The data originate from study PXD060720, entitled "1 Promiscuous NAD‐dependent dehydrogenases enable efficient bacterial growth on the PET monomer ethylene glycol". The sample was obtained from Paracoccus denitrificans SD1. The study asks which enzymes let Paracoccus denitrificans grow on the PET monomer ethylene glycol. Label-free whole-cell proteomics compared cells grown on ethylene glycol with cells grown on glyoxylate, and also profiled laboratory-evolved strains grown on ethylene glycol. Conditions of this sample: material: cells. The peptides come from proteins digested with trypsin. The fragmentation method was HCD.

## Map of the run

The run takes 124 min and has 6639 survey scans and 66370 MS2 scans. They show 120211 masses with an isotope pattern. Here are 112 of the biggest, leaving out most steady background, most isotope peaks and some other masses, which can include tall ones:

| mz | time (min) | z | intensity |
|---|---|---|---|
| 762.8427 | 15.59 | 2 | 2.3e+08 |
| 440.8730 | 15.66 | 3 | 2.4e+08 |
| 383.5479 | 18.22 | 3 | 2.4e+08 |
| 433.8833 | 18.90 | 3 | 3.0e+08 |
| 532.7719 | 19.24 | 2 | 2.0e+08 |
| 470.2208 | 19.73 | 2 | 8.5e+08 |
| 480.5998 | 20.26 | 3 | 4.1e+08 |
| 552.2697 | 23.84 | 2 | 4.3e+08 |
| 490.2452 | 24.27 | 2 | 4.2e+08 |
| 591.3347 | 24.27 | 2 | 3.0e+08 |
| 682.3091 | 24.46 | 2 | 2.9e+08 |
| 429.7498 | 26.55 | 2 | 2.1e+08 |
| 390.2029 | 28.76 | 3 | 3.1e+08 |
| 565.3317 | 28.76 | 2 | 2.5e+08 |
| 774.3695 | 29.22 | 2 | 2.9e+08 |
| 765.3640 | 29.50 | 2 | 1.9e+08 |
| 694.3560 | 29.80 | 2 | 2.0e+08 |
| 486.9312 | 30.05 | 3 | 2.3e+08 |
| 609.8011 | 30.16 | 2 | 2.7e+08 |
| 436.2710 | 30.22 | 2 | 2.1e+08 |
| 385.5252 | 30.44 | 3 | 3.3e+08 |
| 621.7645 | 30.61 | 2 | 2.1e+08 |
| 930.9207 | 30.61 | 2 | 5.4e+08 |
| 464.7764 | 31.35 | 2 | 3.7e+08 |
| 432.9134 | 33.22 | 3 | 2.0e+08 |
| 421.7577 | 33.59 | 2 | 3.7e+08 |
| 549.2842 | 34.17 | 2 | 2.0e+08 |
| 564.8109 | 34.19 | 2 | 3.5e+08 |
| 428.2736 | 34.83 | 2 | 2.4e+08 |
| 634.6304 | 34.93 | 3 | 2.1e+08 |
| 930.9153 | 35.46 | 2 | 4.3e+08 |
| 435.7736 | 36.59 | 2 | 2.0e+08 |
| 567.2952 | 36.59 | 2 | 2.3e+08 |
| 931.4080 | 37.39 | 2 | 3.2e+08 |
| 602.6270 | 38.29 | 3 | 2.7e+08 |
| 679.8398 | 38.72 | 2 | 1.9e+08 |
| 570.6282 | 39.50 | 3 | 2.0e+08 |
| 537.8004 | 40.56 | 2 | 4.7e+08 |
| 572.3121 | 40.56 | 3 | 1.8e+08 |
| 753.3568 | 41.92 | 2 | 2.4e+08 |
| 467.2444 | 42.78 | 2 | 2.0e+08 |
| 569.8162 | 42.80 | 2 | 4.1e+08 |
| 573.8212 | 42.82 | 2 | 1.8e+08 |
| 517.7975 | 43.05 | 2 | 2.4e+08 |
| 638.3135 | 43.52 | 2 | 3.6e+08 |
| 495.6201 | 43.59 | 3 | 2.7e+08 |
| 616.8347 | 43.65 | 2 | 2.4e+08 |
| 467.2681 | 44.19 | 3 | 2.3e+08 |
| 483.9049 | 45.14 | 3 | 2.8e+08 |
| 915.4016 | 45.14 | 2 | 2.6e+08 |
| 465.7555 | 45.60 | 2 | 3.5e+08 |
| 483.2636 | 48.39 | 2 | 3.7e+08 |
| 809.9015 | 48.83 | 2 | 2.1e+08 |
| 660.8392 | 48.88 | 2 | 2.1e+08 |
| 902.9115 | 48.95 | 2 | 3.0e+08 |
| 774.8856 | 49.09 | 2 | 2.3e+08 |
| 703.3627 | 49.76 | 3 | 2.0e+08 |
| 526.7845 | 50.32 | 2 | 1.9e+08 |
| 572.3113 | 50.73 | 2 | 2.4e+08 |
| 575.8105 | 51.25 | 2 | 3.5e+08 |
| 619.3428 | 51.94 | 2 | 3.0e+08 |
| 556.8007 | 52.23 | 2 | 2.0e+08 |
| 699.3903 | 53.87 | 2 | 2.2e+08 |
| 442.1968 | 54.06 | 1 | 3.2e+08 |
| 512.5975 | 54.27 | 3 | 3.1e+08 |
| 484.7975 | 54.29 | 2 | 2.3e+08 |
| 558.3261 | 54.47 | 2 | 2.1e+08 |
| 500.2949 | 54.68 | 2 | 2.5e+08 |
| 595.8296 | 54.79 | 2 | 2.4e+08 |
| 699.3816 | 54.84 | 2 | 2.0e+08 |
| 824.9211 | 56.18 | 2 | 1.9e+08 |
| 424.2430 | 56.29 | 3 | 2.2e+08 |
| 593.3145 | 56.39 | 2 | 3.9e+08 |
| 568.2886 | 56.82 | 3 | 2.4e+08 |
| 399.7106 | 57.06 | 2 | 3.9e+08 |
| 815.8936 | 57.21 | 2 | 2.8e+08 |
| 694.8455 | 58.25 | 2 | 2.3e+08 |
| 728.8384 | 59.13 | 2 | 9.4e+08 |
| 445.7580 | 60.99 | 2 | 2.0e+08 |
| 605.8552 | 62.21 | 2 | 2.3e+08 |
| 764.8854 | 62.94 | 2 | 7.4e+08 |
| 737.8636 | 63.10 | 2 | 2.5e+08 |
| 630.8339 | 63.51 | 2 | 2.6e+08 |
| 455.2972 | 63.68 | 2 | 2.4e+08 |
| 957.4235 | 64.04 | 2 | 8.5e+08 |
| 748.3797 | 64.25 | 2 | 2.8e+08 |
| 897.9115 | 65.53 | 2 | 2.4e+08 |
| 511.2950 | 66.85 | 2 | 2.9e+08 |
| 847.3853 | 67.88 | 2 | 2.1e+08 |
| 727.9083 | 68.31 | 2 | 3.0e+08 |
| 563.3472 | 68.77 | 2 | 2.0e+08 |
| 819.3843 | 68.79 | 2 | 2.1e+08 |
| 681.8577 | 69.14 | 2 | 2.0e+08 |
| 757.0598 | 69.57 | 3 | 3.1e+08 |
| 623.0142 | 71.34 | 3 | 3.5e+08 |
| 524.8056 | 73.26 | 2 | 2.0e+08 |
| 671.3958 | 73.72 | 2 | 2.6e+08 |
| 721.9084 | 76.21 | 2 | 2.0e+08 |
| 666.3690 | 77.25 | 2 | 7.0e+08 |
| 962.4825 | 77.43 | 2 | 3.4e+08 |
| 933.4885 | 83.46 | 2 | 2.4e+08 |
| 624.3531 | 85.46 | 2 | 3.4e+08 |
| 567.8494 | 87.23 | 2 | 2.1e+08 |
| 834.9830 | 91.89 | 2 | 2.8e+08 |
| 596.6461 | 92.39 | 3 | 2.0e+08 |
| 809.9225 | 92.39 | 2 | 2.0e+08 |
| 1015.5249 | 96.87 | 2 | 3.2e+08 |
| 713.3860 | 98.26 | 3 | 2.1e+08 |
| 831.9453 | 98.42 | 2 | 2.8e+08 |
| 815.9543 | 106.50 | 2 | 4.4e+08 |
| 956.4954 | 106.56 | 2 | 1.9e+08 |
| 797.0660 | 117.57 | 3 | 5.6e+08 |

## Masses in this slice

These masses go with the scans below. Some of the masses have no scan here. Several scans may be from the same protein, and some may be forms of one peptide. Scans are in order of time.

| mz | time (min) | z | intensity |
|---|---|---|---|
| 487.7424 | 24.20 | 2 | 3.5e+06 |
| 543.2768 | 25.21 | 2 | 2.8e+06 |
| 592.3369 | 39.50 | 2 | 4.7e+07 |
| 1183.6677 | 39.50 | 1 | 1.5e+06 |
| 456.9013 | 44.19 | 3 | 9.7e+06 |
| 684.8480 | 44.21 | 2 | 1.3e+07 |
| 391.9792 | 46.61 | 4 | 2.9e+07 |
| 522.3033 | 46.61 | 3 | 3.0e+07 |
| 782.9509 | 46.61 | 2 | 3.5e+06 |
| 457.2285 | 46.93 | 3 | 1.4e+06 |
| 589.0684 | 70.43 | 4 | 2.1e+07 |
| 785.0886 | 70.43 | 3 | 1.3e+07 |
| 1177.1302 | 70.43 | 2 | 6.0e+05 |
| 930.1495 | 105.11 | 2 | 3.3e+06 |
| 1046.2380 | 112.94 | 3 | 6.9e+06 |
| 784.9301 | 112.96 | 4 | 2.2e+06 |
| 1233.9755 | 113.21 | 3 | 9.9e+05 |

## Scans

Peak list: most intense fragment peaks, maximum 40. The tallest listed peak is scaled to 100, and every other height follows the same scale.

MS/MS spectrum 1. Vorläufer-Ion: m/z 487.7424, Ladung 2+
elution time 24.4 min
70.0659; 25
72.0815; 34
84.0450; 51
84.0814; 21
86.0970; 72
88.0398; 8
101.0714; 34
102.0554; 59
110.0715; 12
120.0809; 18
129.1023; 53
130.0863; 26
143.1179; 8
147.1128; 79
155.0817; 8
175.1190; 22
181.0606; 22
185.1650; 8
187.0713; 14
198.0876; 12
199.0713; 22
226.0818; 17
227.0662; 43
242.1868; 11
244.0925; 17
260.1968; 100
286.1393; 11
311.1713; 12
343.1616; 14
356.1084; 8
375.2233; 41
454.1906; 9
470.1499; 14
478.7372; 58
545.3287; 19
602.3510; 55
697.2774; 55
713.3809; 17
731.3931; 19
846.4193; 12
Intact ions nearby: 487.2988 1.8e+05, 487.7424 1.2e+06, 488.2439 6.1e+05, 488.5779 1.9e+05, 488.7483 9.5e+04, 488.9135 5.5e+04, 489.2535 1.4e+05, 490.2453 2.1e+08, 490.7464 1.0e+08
Rank 1: QDEGGIDLK
Conf.: 0.99
Interpreted peaks:
70.0659; 25 = none
72.0815; 34 = none
84.0450; 51 = E-18 immonium
84.0814; 21 = K-17 immonium
86.0970; 72 = L/I immonium
88.0398; 8 = D immonium
101.0714; 34 = a1
102.0554; 59 = E immonium
110.0715; 12 = none
120.0809; 18 = none
129.1023; 53 = y1-18
130.0863; 26 = y1-17
143.1179; 8 = none
147.1128; 79 = y1
155.0817; 8 = none
175.1190; 22 = none
181.0606; 22 = none
185.1650; 8 = none
187.0713; 14 = internal EG
198.0876; 12 = none
199.0713; 22 = none
226.0818; 17 = b2-18
227.0662; 43 = b2-17
242.1868; 11 = y2-18
244.0925; 17 = b2
260.1968; 100 = y2
286.1393; 11 = internal GID
311.1713; 12 = none
343.1616; 14 = internal GGID
356.1084; 8 = b3-17
375.2233; 41 = y3
454.1906; 9 = none
470.1499; 14 = b5-17
478.7372; 58 = precursor-18(2+)
545.3287; 19 = y5
602.3510; 55 = y6
697.2774; 55 = b7-18
713.3809; 17 = y7-18
731.3931; 19 = y7
846.4193; 12 = y8

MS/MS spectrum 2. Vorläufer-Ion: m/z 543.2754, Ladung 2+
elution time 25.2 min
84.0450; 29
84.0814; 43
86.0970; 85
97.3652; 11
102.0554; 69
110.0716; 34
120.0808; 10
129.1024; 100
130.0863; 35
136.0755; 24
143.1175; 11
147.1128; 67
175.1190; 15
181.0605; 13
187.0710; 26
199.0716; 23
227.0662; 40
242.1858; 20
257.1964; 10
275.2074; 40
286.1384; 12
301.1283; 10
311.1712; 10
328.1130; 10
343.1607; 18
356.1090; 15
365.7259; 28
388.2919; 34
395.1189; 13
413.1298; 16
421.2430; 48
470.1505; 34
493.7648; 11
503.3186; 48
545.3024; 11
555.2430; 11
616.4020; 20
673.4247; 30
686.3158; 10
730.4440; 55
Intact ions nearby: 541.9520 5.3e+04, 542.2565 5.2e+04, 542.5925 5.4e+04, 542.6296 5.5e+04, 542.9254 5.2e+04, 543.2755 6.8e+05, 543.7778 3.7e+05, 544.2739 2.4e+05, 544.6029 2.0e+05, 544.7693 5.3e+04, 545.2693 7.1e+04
Rank 1: (pyro)-QDEGGIDLKK
Conf.: 0.99
Interpreted peaks:
84.0450; 29 = a1
84.0814; 43 = K-17 immonium
86.0970; 85 = L/I immonium
97.3652; 11 = none
102.0554; 69 = E immonium
110.0716; 34 = none
120.0808; 10 = none
129.1024; 100 = y1-18
130.0863; 35 = y1-17
136.0755; 24 = none
143.1175; 11 = none
147.1128; 67 = y1
175.1190; 15 = none
181.0605; 13 = none
187.0710; 26 = internal EG
199.0716; 23 = a2
227.0662; 40 = b2
242.1858; 20 = internal LK
257.1964; 10 = y2-18
275.2074; 40 = y2
286.1384; 12 = internal GID
301.1283; 10 = none
311.1712; 10 = none
328.1130; 10 = a3
343.1607; 18 = internal GGID
356.1090; 15 = b3
365.7259; 28 = y7(2+)
388.2919; 34 = y3
395.1189; 13 = b4-18
413.1298; 16 = b4
421.2430; 48 = y8-18(2+)
470.1505; 34 = b5
493.7648; 11 = none
503.3186; 48 = y4
545.3024; 11 = none
555.2430; 11 = none
616.4020; 20 = y5
673.4247; 30 = y6
686.3158; 10 = none
730.4440; 55 = y7

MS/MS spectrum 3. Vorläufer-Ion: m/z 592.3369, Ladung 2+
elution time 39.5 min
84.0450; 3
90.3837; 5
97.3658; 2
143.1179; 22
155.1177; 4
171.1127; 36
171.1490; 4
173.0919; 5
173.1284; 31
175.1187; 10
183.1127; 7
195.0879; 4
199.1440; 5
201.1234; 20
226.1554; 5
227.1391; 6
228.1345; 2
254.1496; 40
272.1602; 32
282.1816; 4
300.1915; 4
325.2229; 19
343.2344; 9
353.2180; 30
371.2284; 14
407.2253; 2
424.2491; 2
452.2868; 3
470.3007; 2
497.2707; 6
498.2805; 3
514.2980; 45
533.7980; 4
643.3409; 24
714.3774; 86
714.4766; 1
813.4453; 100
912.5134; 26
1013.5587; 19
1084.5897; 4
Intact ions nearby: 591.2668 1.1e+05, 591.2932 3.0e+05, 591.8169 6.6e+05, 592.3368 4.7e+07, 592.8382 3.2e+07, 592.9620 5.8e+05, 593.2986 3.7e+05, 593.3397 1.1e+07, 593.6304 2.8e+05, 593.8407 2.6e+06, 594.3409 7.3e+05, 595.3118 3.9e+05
Rank 1: VATVVAEPLER
Conf.: 0.99
Interpreted peaks:
84.0450; 3 = E-18 immonium
90.3837; 5 = none
97.3658; 2 = none
143.1179; 22 = a2
155.1177; 4 = none
171.1127; 36 = b2
171.1490; 4 = internal VV-28
173.0919; 5 = internal AT
173.1284; 31 = internal TV-28
175.1187; 10 = y1
183.1127; 7 = internal TV-18
195.0879; 4 = none
199.1440; 5 = internal VV
201.1234; 20 = internal TV
226.1554; 5 = none
227.1391; 6 = none
228.1345; 2 = none
254.1496; 40 = b3-18
272.1602; 32 = b3
282.1816; 4 = internal TVV-18
300.1915; 4 = internal TVV
325.2229; 19 = none
343.2344; 9 = a4
353.2180; 30 = b4-18
371.2284; 14 = b4
407.2253; 2 = y7(2+)
424.2491; 2 = none
452.2868; 3 = b5-18
470.3007; 2 = b5
497.2707; 6 = y4-17
498.2805; 3 = y9-18(2+)
514.2980; 45 = y4
533.7980; 4 = y10-18(2+)
643.3409; 24 = y5
714.3774; 86 = y6
714.4766; 1 = none
813.4453; 100 = y7
912.5134; 26 = y8
1013.5587; 19 = y9
1084.5897; 4 = y10

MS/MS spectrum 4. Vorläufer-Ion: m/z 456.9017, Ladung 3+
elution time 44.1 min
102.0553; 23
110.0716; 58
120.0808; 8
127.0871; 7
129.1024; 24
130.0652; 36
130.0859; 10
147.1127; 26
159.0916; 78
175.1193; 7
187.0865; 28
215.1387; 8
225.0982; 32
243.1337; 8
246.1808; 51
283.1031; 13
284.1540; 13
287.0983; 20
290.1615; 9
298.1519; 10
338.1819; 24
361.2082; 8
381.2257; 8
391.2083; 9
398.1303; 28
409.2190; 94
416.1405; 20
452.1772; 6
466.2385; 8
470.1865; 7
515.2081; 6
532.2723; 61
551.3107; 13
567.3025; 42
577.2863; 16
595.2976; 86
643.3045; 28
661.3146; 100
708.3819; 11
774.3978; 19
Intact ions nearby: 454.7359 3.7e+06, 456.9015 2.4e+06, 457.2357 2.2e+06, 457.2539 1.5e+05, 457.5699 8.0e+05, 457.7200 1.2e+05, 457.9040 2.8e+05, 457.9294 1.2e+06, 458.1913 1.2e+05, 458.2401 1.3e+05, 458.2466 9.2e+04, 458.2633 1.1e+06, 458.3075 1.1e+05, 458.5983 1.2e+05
Rank 1: HSLAWIEGNDVK
Conf.: 0.99
Interpreted peaks:
102.0553; 23 = E immonium
110.0716; 58 = H immonium
120.0808; 8 = none
127.0871; 7 = none
129.1024; 24 = y1-18
130.0652; 36 = none
130.0859; 10 = y1-17
147.1127; 26 = y1
159.0916; 78 = W immonium
175.1193; 7 = none
187.0865; 28 = none
215.1387; 8 = internal IE-28
225.0982; 32 = b2
243.1337; 8 = internal IE
246.1808; 51 = y2
283.1031; 13 = none
284.1540; 13 = none
287.0983; 20 = internal GND
290.1615; 9 = none
298.1519; 10 = b5(2+)
338.1819; 24 = b3
361.2082; 8 = y3
381.2257; 8 = a4
391.2083; 9 = b4-18
398.1303; 28 = none
409.2190; 94 = b4
416.1405; 20 = internal EGND
452.1772; 6 = none
466.2385; 8 = none
470.1865; 7 = none
515.2081; 6 = none
532.2723; 61 = y5
551.3107; 13 = none
567.3025; 42 = a5
577.2863; 16 = b5-18
595.2976; 86 = b5
643.3045; 28 = y6-18
661.3146; 100 = y6
708.3819; 11 = b6
774.3978; 19 = y7

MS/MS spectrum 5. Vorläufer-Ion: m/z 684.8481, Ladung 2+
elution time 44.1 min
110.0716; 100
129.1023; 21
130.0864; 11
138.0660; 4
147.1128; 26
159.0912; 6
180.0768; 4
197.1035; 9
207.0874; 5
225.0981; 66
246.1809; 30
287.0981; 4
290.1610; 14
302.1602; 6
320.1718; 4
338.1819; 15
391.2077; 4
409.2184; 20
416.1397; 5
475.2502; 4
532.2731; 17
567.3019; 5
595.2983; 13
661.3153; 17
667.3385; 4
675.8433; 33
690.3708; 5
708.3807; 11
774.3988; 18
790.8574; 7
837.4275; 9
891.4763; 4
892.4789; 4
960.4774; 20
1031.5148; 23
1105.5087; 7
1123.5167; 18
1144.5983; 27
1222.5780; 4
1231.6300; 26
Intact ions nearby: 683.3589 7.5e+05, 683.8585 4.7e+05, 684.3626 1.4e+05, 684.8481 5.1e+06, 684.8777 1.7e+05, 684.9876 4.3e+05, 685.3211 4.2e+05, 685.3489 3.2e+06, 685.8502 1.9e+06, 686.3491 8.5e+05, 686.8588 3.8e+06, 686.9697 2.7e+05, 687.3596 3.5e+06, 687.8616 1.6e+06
The same neutral mass as scan 4, at another charge and at about the same time. Shared peaks include that scan's b4, b5, b6, y1, y2, y5, y6 and y7.
Rank 1: HSLAWIEGNDVK
Conf.: 0.99
Interpreted peaks:
110.0716; 100 = H immonium
129.1023; 21 = y1-18
130.0864; 11 = y1-17
138.0660; 4 = none
147.1128; 26 = y1
159.0912; 6 = W immonium
180.0768; 4 = none
197.1035; 9 = a2
207.0874; 5 = b2-18
225.0981; 66 = b2
246.1809; 30 = y2
287.0981; 4 = internal GND
290.1610; 14 = none
302.1602; 6 = none
320.1718; 4 = b3-18
338.1819; 15 = b3
391.2077; 4 = b4-18
409.2184; 20 = b4
416.1397; 5 = internal EGND
475.2502; 4 = y4
532.2731; 17 = y5
567.3019; 5 = a5
595.2983; 13 = b5
661.3153; 17 = y6
667.3385; 4 = none
675.8433; 33 = precursor-18(2+)
690.3708; 5 = b6-18
708.3807; 11 = b6
774.3988; 18 = y7
790.8574; 7 = none
837.4275; 9 = b7
891.4763; 4 = none
892.4789; 4 = none
960.4774; 20 = y8
1031.5148; 23 = y9
1105.5087; 7 = b10-18
1123.5167; 18 = b10
1144.5983; 27 = y10
1222.5780; 4 = b11
1231.6300; 26 = y11

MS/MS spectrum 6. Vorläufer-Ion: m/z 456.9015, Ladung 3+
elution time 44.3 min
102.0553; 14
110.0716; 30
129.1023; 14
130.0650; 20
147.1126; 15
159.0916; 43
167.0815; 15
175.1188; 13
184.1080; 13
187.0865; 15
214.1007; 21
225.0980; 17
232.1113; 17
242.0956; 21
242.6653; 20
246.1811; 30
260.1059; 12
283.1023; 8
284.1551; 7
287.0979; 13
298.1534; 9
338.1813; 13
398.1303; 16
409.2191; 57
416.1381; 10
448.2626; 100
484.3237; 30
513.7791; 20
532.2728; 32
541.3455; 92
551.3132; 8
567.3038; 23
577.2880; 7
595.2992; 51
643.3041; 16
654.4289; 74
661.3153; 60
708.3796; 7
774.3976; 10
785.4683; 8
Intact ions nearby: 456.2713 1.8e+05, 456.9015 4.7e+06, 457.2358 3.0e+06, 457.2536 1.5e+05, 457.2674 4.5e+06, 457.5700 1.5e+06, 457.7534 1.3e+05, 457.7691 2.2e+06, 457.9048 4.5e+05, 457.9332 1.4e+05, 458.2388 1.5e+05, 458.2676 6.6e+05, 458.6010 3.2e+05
The same precursor as scan 4 and at about the same time. The peaks in common include scan 4's b5, b5(2+), b6, y1, y2, y5, y6 and y7.
Rank 1: HSLAWIEGNDVK
Conf.: 0.99
Interpreted peaks:
102.0553; 14 = E immonium
110.0716; 30 = H immonium
129.1023; 14 = y1-18
130.0650; 20 = none
147.1126; 15 = y1
159.0916; 43 = W immonium
167.0815; 15 = none
175.1188; 13 = none
184.1080; 13 = none
187.0865; 15 = none
214.1007; 21 = none
225.0980; 17 = b2
232.1113; 17 = none
242.0956; 21 = none
242.6653; 20 = none
246.1811; 30 = y2
260.1059; 12 = none
283.1023; 8 = none
284.1551; 7 = none
287.0979; 13 = internal GND
298.1534; 9 = b5(2+)
338.1813; 13 = b3
398.1303; 16 = none
409.2191; 57 = b4
416.1381; 10 = internal EGND
448.2626; 100 = none
484.3237; 30 = none
513.7791; 20 = none
532.2728; 32 = y5
541.3455; 92 = none
551.3132; 8 = none
567.3038; 23 = a5
577.2880; 7 = b5-18
595.2992; 51 = b5
643.3041; 16 = y6-18
654.4289; 74 = none
661.3153; 60 = y6
708.3796; 7 = b6
774.3976; 10 = y7
785.4683; 8 = none
Probably mixed in: QMIGPVLR/2 at m/z 457.27, with 175.1188 [y1] | 260.1059 [b2] | 484.3237 [y4] | 541.3455 [y5] | 654.4289 [y6] | 785.4683 [y7]

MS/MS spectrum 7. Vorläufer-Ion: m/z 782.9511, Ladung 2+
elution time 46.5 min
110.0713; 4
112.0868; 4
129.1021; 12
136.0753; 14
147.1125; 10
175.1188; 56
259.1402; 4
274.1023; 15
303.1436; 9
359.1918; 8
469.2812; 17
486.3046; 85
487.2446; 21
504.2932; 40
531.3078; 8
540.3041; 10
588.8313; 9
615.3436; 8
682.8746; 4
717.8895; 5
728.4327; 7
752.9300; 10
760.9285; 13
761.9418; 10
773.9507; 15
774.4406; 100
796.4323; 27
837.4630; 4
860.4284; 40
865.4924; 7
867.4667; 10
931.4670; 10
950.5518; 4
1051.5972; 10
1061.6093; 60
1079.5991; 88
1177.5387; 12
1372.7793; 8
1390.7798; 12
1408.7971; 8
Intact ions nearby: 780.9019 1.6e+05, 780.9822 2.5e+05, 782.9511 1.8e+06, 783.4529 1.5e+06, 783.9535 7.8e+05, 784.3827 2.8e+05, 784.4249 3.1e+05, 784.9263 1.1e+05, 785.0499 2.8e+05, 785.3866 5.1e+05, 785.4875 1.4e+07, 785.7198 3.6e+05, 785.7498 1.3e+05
Rank 1: LAYRPVHLEPLTR
Conf.: 0.99
Interpreted peaks:
110.0713; 4 = H immonium
112.0868; 4 = R-17 immonium
129.1021; 12 = none
136.0753; 14 = Y immonium
147.1125; 10 = none
175.1188; 56 = y1
259.1402; 4 = y2-17
274.1023; 15 = none
303.1436; 9 = none
359.1918; 8 = none
469.2812; 17 = y4-17
486.3046; 85 = y4
487.2446; 21 = none
504.2932; 40 = b4
531.3078; 8 = y9(2+)
540.3041; 10 = b9(2+)
588.8313; 9 = b10(2+)
615.3436; 8 = y5
682.8746; 4 = none
717.8895; 5 = y12-17(2+)
728.4327; 7 = y6
752.9300; 10 = none
760.9285; 13 = none
761.9418; 10 = none
773.9507; 15 = precursor-18(2+)
774.4406; 100 = precursor-17(2+)
796.4323; 27 = none
837.4630; 4 = b7
860.4284; 40 = none
865.4924; 7 = y7
867.4667; 10 = none
931.4670; 10 = none
950.5518; 4 = b8
1051.5972; 10 = a9
1061.6093; 60 = y9
1079.5991; 88 = b9
1177.5387; 12 = none
1372.7793; 8 = b12-18
1390.7798; 12 = b12
1408.7971; 8 = none

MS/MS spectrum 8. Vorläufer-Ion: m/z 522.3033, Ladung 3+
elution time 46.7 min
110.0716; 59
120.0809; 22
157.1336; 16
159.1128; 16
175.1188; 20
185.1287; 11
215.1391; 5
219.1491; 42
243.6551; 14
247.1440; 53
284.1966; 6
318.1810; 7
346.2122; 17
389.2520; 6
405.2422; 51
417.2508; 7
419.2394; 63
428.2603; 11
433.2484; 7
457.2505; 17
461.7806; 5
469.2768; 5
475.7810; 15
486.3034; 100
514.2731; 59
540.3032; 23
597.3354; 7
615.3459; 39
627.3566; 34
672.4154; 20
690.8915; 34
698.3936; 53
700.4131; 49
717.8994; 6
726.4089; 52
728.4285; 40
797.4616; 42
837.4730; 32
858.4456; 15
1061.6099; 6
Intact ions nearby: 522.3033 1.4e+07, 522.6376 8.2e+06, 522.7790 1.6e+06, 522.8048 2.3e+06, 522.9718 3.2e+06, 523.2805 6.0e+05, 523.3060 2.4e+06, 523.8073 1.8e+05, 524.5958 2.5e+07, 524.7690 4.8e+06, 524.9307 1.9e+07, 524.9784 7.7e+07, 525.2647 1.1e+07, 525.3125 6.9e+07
Same neutral mass as scan 7, at another charge and at about the same time. The peaks in common include scan 7's b7, b9(2+), y1, y4, y5, y6 and y9.
Rank 1: LAYRPVHLEPLTR
Conf.: 0.99
Interpreted peaks:
110.0716; 59 = H immonium
120.0809; 22 = none
157.1336; 16 = a2
159.1128; 16 = none
175.1188; 20 = y1
185.1287; 11 = b2
215.1391; 5 = internal LT
219.1491; 42 = none
243.6551; 14 = y4(2+)
247.1440; 53 = none
284.1966; 6 = none
318.1810; 7 = none
346.2122; 17 = none
389.2520; 6 = y3
405.2422; 51 = none
417.2508; 7 = none
419.2394; 63 = b7(2+)
428.2603; 11 = none
433.2484; 7 = y7(2+)
457.2505; 17 = none
461.7806; 5 = none
469.2768; 5 = y4-17
475.7810; 15 = b8(2+)
486.3034; 100 = y4
514.2731; 59 = none
540.3032; 23 = b9(2+)
597.3354; 7 = y5-18
615.3459; 39 = y5
627.3566; 34 = none
672.4154; 20 = a6
690.8915; 34 = y11(2+)
698.3936; 53 = none
700.4131; 49 = b6
717.8994; 6 = y12-17(2+)
726.4089; 52 = y12(2+)
728.4285; 40 = y6
797.4616; 42 = none
837.4730; 32 = b7
858.4456; 15 = none
1061.6099; 6 = y9

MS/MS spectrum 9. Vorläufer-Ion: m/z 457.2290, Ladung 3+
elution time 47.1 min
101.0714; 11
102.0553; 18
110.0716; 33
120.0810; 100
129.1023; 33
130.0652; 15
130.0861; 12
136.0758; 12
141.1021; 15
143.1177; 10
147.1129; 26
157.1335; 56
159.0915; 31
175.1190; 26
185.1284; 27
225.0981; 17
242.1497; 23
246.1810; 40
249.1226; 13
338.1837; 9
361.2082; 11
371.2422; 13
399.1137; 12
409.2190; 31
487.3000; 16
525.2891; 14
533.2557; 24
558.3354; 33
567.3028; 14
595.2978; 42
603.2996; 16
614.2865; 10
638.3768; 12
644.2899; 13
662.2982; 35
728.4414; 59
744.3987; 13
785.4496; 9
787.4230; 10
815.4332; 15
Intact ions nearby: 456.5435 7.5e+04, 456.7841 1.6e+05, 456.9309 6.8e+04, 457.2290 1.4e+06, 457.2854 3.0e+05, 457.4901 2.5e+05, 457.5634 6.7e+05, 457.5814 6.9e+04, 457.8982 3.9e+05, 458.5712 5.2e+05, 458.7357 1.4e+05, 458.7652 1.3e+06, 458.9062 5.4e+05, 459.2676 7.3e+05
Compared with scan 4, the neutral mass is about 0.98 Da heavier. Shared peaks include that scan's b2, b3, b4, b5, y1, y2 and y3. Moved by the same mass: that scan's y5 to 533.2557, y6 to 662.2982.
Rank 1: HSLAWIEGN(deam)DVK
Conf.: 0.98
Interpreted peaks:
101.0714; 11 = none
102.0553; 18 = E immonium
110.0716; 33 = H immonium
120.0810; 100 = none
129.1023; 33 = y1-18
130.0652; 15 = none
130.0861; 12 = y1-17
136.0758; 12 = none
141.1021; 15 = none
143.1177; 10 = none
147.1129; 26 = y1
157.1335; 56 = none
159.0915; 31 = W immonium
175.1190; 26 = none
185.1284; 27 = none
225.0981; 17 = b2
242.1497; 23 = none
246.1810; 40 = y2
249.1226; 13 = none
338.1837; 9 = b3
361.2082; 11 = y3
371.2422; 13 = none
399.1137; 12 = none
409.2190; 31 = b4
487.3000; 16 = none
525.2891; 14 = none
533.2557; 24 = y5
558.3354; 33 = none
567.3028; 14 = a5
595.2978; 42 = b5
603.2996; 16 = none
614.2865; 10 = none
638.3768; 12 = none
644.2899; 13 = y6-18
662.2982; 35 = y6
728.4414; 59 = none
744.3987; 13 = none
785.4496; 9 = none
787.4230; 10 = none
815.4332; 15 = none

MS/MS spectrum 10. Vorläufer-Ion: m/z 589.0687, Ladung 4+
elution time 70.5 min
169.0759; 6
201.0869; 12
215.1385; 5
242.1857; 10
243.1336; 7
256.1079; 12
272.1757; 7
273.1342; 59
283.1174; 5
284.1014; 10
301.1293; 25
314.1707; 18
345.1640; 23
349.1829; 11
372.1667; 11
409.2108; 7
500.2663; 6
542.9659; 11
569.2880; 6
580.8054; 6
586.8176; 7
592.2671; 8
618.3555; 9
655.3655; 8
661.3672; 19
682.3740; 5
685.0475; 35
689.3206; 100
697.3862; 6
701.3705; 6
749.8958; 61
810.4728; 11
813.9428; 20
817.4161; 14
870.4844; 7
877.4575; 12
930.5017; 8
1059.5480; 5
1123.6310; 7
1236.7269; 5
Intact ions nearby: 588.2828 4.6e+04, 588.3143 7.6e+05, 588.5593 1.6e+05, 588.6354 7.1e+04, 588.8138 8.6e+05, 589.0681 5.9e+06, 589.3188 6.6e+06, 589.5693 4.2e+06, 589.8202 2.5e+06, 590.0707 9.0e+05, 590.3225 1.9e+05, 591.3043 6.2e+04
Rank 1: NWAELIKPTQLEIKPGADSSR
Conf.: 0.99
Interpreted peaks:
169.0759; 6 = none
201.0869; 12 = internal AE
215.1385; 5 = internal EL-28
242.1857; 10 = internal IK
243.1336; 7 = internal EL
256.1079; 12 = none
272.1757; 7 = none
273.1342; 59 = a2
283.1174; 5 = b2-18
284.1014; 10 = b2-17
301.1293; 25 = b2
314.1707; 18 = internal AEL
345.1640; 23 = y7(2+)
349.1829; 11 = y3
372.1667; 11 = b3
409.2108; 7 = y8(2+)
500.2663; 6 = y14(3+)
542.9659; 11 = y15(3+)
569.2880; 6 = none
580.8054; 6 = none
586.8176; 7 = y11(2+)
592.2671; 8 = y6
618.3555; 9 = y17(3+)
655.3655; 8 = none
661.3672; 19 = y18(3+)
682.3740; 5 = internal PTQLEI
685.0475; 35 = y19(3+)
689.3206; 100 = y7
697.3862; 6 = none
701.3705; 6 = y13(2+)
749.8958; 61 = y14(2+)
810.4728; 11 = none
813.9428; 20 = y15(2+)
817.4161; 14 = y8
870.4844; 7 = y16(2+)
877.4575; 12 = none
930.5017; 8 = y9
1059.5480; 5 = y10
1123.6310; 7 = none
1236.7269; 5 = none

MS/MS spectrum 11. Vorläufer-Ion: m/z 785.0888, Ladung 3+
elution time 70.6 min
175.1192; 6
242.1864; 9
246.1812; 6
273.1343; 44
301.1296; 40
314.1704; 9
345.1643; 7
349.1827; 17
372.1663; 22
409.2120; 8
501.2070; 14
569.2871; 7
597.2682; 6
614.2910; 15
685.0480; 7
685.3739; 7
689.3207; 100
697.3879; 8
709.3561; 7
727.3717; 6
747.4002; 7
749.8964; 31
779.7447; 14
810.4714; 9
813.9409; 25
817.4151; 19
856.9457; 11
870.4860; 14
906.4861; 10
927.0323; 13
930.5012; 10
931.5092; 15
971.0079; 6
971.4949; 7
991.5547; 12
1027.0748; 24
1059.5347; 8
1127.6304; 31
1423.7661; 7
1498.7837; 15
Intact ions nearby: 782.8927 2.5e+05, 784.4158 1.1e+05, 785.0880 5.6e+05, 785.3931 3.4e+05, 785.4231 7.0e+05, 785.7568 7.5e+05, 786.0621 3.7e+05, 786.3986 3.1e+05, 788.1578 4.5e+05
The same neutral mass as scan 10, in a different charge state and at about the same time. The peaks in common include that scan's y8, y8(2+), y9, y10, y14(2+), y15(2+), y16(2+) and y19(3+).
Rank 1: NWAELIKPTQLEIKPGADSSR
Conf.: 0.99
Interpreted peaks:
175.1192; 6 = y1
242.1864; 9 = internal IK
246.1812; 6 = none
273.1343; 44 = a2
301.1296; 40 = b2
314.1704; 9 = internal AEL
345.1643; 7 = y7(2+)
349.1827; 17 = y3
372.1663; 22 = b3
409.2120; 8 = y8(2+)
501.2070; 14 = b4
569.2871; 7 = none
597.2682; 6 = b5-17
614.2910; 15 = b5
685.0480; 7 = y19(3+)
685.3739; 7 = none
689.3207; 100 = y7
697.3879; 8 = none
709.3561; 7 = none
727.3717; 6 = b6
747.4002; 7 = none
749.8964; 31 = y14(2+)
779.7447; 14 = none
810.4714; 9 = none
813.9409; 25 = y15(2+)
817.4151; 19 = y8
856.9457; 11 = none
870.4860; 14 = y16(2+)
906.4861; 10 = none
927.0323; 13 = y17(2+)
930.5012; 10 = y9
931.5092; 15 = none
971.0079; 6 = none
971.4949; 7 = none
991.5547; 12 = y18(2+)
1027.0748; 24 = y19(2+)
1059.5347; 8 = y10
1127.6304; 31 = none
1423.7661; 7 = b12
1498.7837; 15 = y14

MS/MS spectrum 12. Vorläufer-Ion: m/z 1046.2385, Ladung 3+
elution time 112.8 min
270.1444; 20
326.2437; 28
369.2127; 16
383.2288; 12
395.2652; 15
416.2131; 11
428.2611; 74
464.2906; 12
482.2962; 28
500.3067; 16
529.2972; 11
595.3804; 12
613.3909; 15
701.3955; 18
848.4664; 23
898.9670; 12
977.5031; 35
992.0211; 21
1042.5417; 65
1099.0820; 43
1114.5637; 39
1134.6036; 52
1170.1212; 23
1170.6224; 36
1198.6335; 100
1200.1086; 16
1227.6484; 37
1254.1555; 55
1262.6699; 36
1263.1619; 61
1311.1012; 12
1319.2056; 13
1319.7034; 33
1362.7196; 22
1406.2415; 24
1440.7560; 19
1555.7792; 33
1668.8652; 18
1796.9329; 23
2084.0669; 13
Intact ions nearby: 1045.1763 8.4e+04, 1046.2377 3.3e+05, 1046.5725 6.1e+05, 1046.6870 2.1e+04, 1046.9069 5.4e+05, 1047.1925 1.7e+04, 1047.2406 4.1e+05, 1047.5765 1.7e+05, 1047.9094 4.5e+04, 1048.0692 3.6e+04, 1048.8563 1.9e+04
Rank 1: VLLSSLQGAAITSVQIDNVLHEFSSVPGVR
Conf.: 0.99
Interpreted peaks:
270.1444; 20 = none
326.2437; 28 = b3
369.2127; 16 = none
383.2288; 12 = none
395.2652; 15 = b4-18
416.2131; 11 = internal SSLQ
428.2611; 74 = y4
464.2906; 12 = none
482.2962; 28 = b5-18
500.3067; 16 = b5
529.2972; 11 = none
595.3804; 12 = b6-18
613.3909; 15 = b6
701.3955; 18 = y7
848.4664; 23 = y8
898.9670; 12 = y16(2+)
977.5031; 35 = y9
992.0211; 21 = y18(2+)
1042.5417; 65 = y19(2+)
1099.0820; 43 = y20(2+)
1114.5637; 39 = y10
1134.6036; 52 = y21(2+)
1170.1212; 23 = y22(2+)
1170.6224; 36 = y22(2+)+i
1198.6335; 100 = y23(2+)
1200.1086; 16 = none
1227.6484; 37 = y11
1254.1555; 55 = y24-17(2+)
1262.6699; 36 = y24(2+)
1263.1619; 61 = y24(2+)+i
1311.1012; 12 = none
1319.2056; 13 = y25(2+)
1319.7034; 33 = y25(2+)+i
1362.7196; 22 = y26(2+)
1406.2415; 24 = y27(2+)
1440.7560; 19 = y13
1555.7792; 33 = y14
1668.8652; 18 = y15
1796.9329; 23 = y16
2084.0669; 13 = y19

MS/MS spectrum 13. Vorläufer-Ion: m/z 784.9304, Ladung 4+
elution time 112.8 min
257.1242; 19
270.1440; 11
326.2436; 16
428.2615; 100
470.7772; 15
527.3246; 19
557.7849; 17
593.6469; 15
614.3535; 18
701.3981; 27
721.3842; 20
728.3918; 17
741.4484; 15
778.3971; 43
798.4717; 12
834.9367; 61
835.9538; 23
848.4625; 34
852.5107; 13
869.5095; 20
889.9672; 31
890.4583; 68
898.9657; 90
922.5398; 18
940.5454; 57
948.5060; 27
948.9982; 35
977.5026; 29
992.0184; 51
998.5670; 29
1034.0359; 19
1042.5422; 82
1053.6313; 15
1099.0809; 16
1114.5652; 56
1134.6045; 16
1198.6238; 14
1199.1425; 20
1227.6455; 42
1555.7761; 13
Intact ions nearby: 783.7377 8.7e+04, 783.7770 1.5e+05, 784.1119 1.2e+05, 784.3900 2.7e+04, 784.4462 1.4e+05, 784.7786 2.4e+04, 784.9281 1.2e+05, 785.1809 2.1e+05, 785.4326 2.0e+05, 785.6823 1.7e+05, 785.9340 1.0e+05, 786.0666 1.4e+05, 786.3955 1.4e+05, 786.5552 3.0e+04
The same neutral mass as scan 12, in a different charge state and at about the same time. Shared peaks include scan 12's y11, y14, y16(2+), y18(2+), y19(2+), y20(2+), y21(2+) and y23(2+).
Rank 1: VLLSSLQGAAITSVQIDNVLHEFSSVPGVR
Conf.: 0.99
Interpreted peaks:
257.1242; 19 = internal QGA
270.1440; 11 = none
326.2436; 16 = b3
428.2615; 100 = y4
470.7772; 15 = none
527.3246; 19 = y5
557.7849; 17 = y10(2+)
593.6469; 15 = none
614.3535; 18 = y6
701.3981; 27 = y7
721.3842; 20 = none
728.3918; 17 = none
741.4484; 15 = b7
778.3971; 43 = y14(2+)
798.4717; 12 = b8
834.9367; 61 = y15(2+)
835.9538; 23 = none
848.4625; 34 = y8
852.5107; 13 = none
869.5095; 20 = b9
889.9672; 31 = y16-18(2+)
890.4583; 68 = y16-17(2+)
898.9657; 90 = y16(2+)
922.5398; 18 = b10-18
940.5454; 57 = b10
948.5060; 27 = y17(2+)
948.9982; 35 = none
977.5026; 29 = y9
992.0184; 51 = y18(2+)
998.5670; 29 = none
1034.0359; 19 = y19-17(2+)
1042.5422; 82 = y19(2+)
1053.6313; 15 = b11
1099.0809; 16 = y20(2+)
1114.5652; 56 = y10
1134.6045; 16 = y21(2+)
1198.6238; 14 = y23(2+)
1199.1425; 20 = none
1227.6455; 42 = y11
1555.7761; 13 = y14

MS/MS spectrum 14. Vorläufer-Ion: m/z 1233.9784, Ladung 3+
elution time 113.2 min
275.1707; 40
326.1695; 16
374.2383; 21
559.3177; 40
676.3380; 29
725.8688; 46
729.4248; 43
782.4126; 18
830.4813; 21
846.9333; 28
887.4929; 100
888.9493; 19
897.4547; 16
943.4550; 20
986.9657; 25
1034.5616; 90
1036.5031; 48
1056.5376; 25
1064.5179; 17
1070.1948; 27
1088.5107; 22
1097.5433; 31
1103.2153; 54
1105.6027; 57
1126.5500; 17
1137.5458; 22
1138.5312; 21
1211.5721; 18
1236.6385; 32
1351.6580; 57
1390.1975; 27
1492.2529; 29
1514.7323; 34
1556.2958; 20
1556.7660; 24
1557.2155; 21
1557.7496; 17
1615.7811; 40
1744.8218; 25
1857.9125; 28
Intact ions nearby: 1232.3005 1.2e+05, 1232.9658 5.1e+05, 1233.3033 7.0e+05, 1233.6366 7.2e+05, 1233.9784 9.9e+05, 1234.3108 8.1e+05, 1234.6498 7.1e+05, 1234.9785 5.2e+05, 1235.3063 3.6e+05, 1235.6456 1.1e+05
Rank 1: no confident match

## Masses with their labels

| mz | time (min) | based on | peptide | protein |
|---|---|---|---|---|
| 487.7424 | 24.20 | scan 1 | QDEGGIDLK | sdhA |
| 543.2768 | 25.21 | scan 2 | (pyro)-QDEGGIDLKK | sdhA |
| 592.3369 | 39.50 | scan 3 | VATVVAEPLER | rpoA |
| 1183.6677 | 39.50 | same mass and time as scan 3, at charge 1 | VATVVAEPLER | rpoA |
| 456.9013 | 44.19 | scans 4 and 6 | HSLAWIEGNDVK | sdhA |
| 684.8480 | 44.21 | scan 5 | HSLAWIEGNDVK | sdhA |
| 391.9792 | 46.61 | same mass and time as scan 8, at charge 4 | LAYRPVHLEPLTR | sdhA |
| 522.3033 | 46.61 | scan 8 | LAYRPVHLEPLTR | sdhA |
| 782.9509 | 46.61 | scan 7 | LAYRPVHLEPLTR | sdhA |
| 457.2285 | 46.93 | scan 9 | HSLAWIEGN(deam)DVK | sdhA |
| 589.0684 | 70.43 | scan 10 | NWAELIKPTQLEIKPGADSSR | rpoA |
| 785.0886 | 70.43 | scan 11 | NWAELIKPTQLEIKPGADSSR | rpoA |
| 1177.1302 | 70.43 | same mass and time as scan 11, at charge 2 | NWAELIKPTQLEIKPGADSSR | rpoA |
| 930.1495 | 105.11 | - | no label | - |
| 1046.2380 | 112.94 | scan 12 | VLLSSLQGAAITSVQIDNVLHEFSSVPGVR | rpoA |
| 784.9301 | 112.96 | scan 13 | VLLSSLQGAAITSVQIDNVLHEFSSVPGVR | rpoA |
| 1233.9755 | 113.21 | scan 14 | no label | - |

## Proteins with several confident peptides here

- Scans 1, 2, 4, 5, 6, 7, 8 and 9: 4 peptides of Succinate dehydrogenase flavoprotein subunit (sdhA, Q59661). These scans cover residues 558-592 of its 600 residues.
- Scans 3, 10, 11, 12 and 13: 3 peptides of DNA-directed RNA polymerase subunit alpha (rpoA, A1B052). These scans cover residues 5-36 and 49-78 of its 338 residues.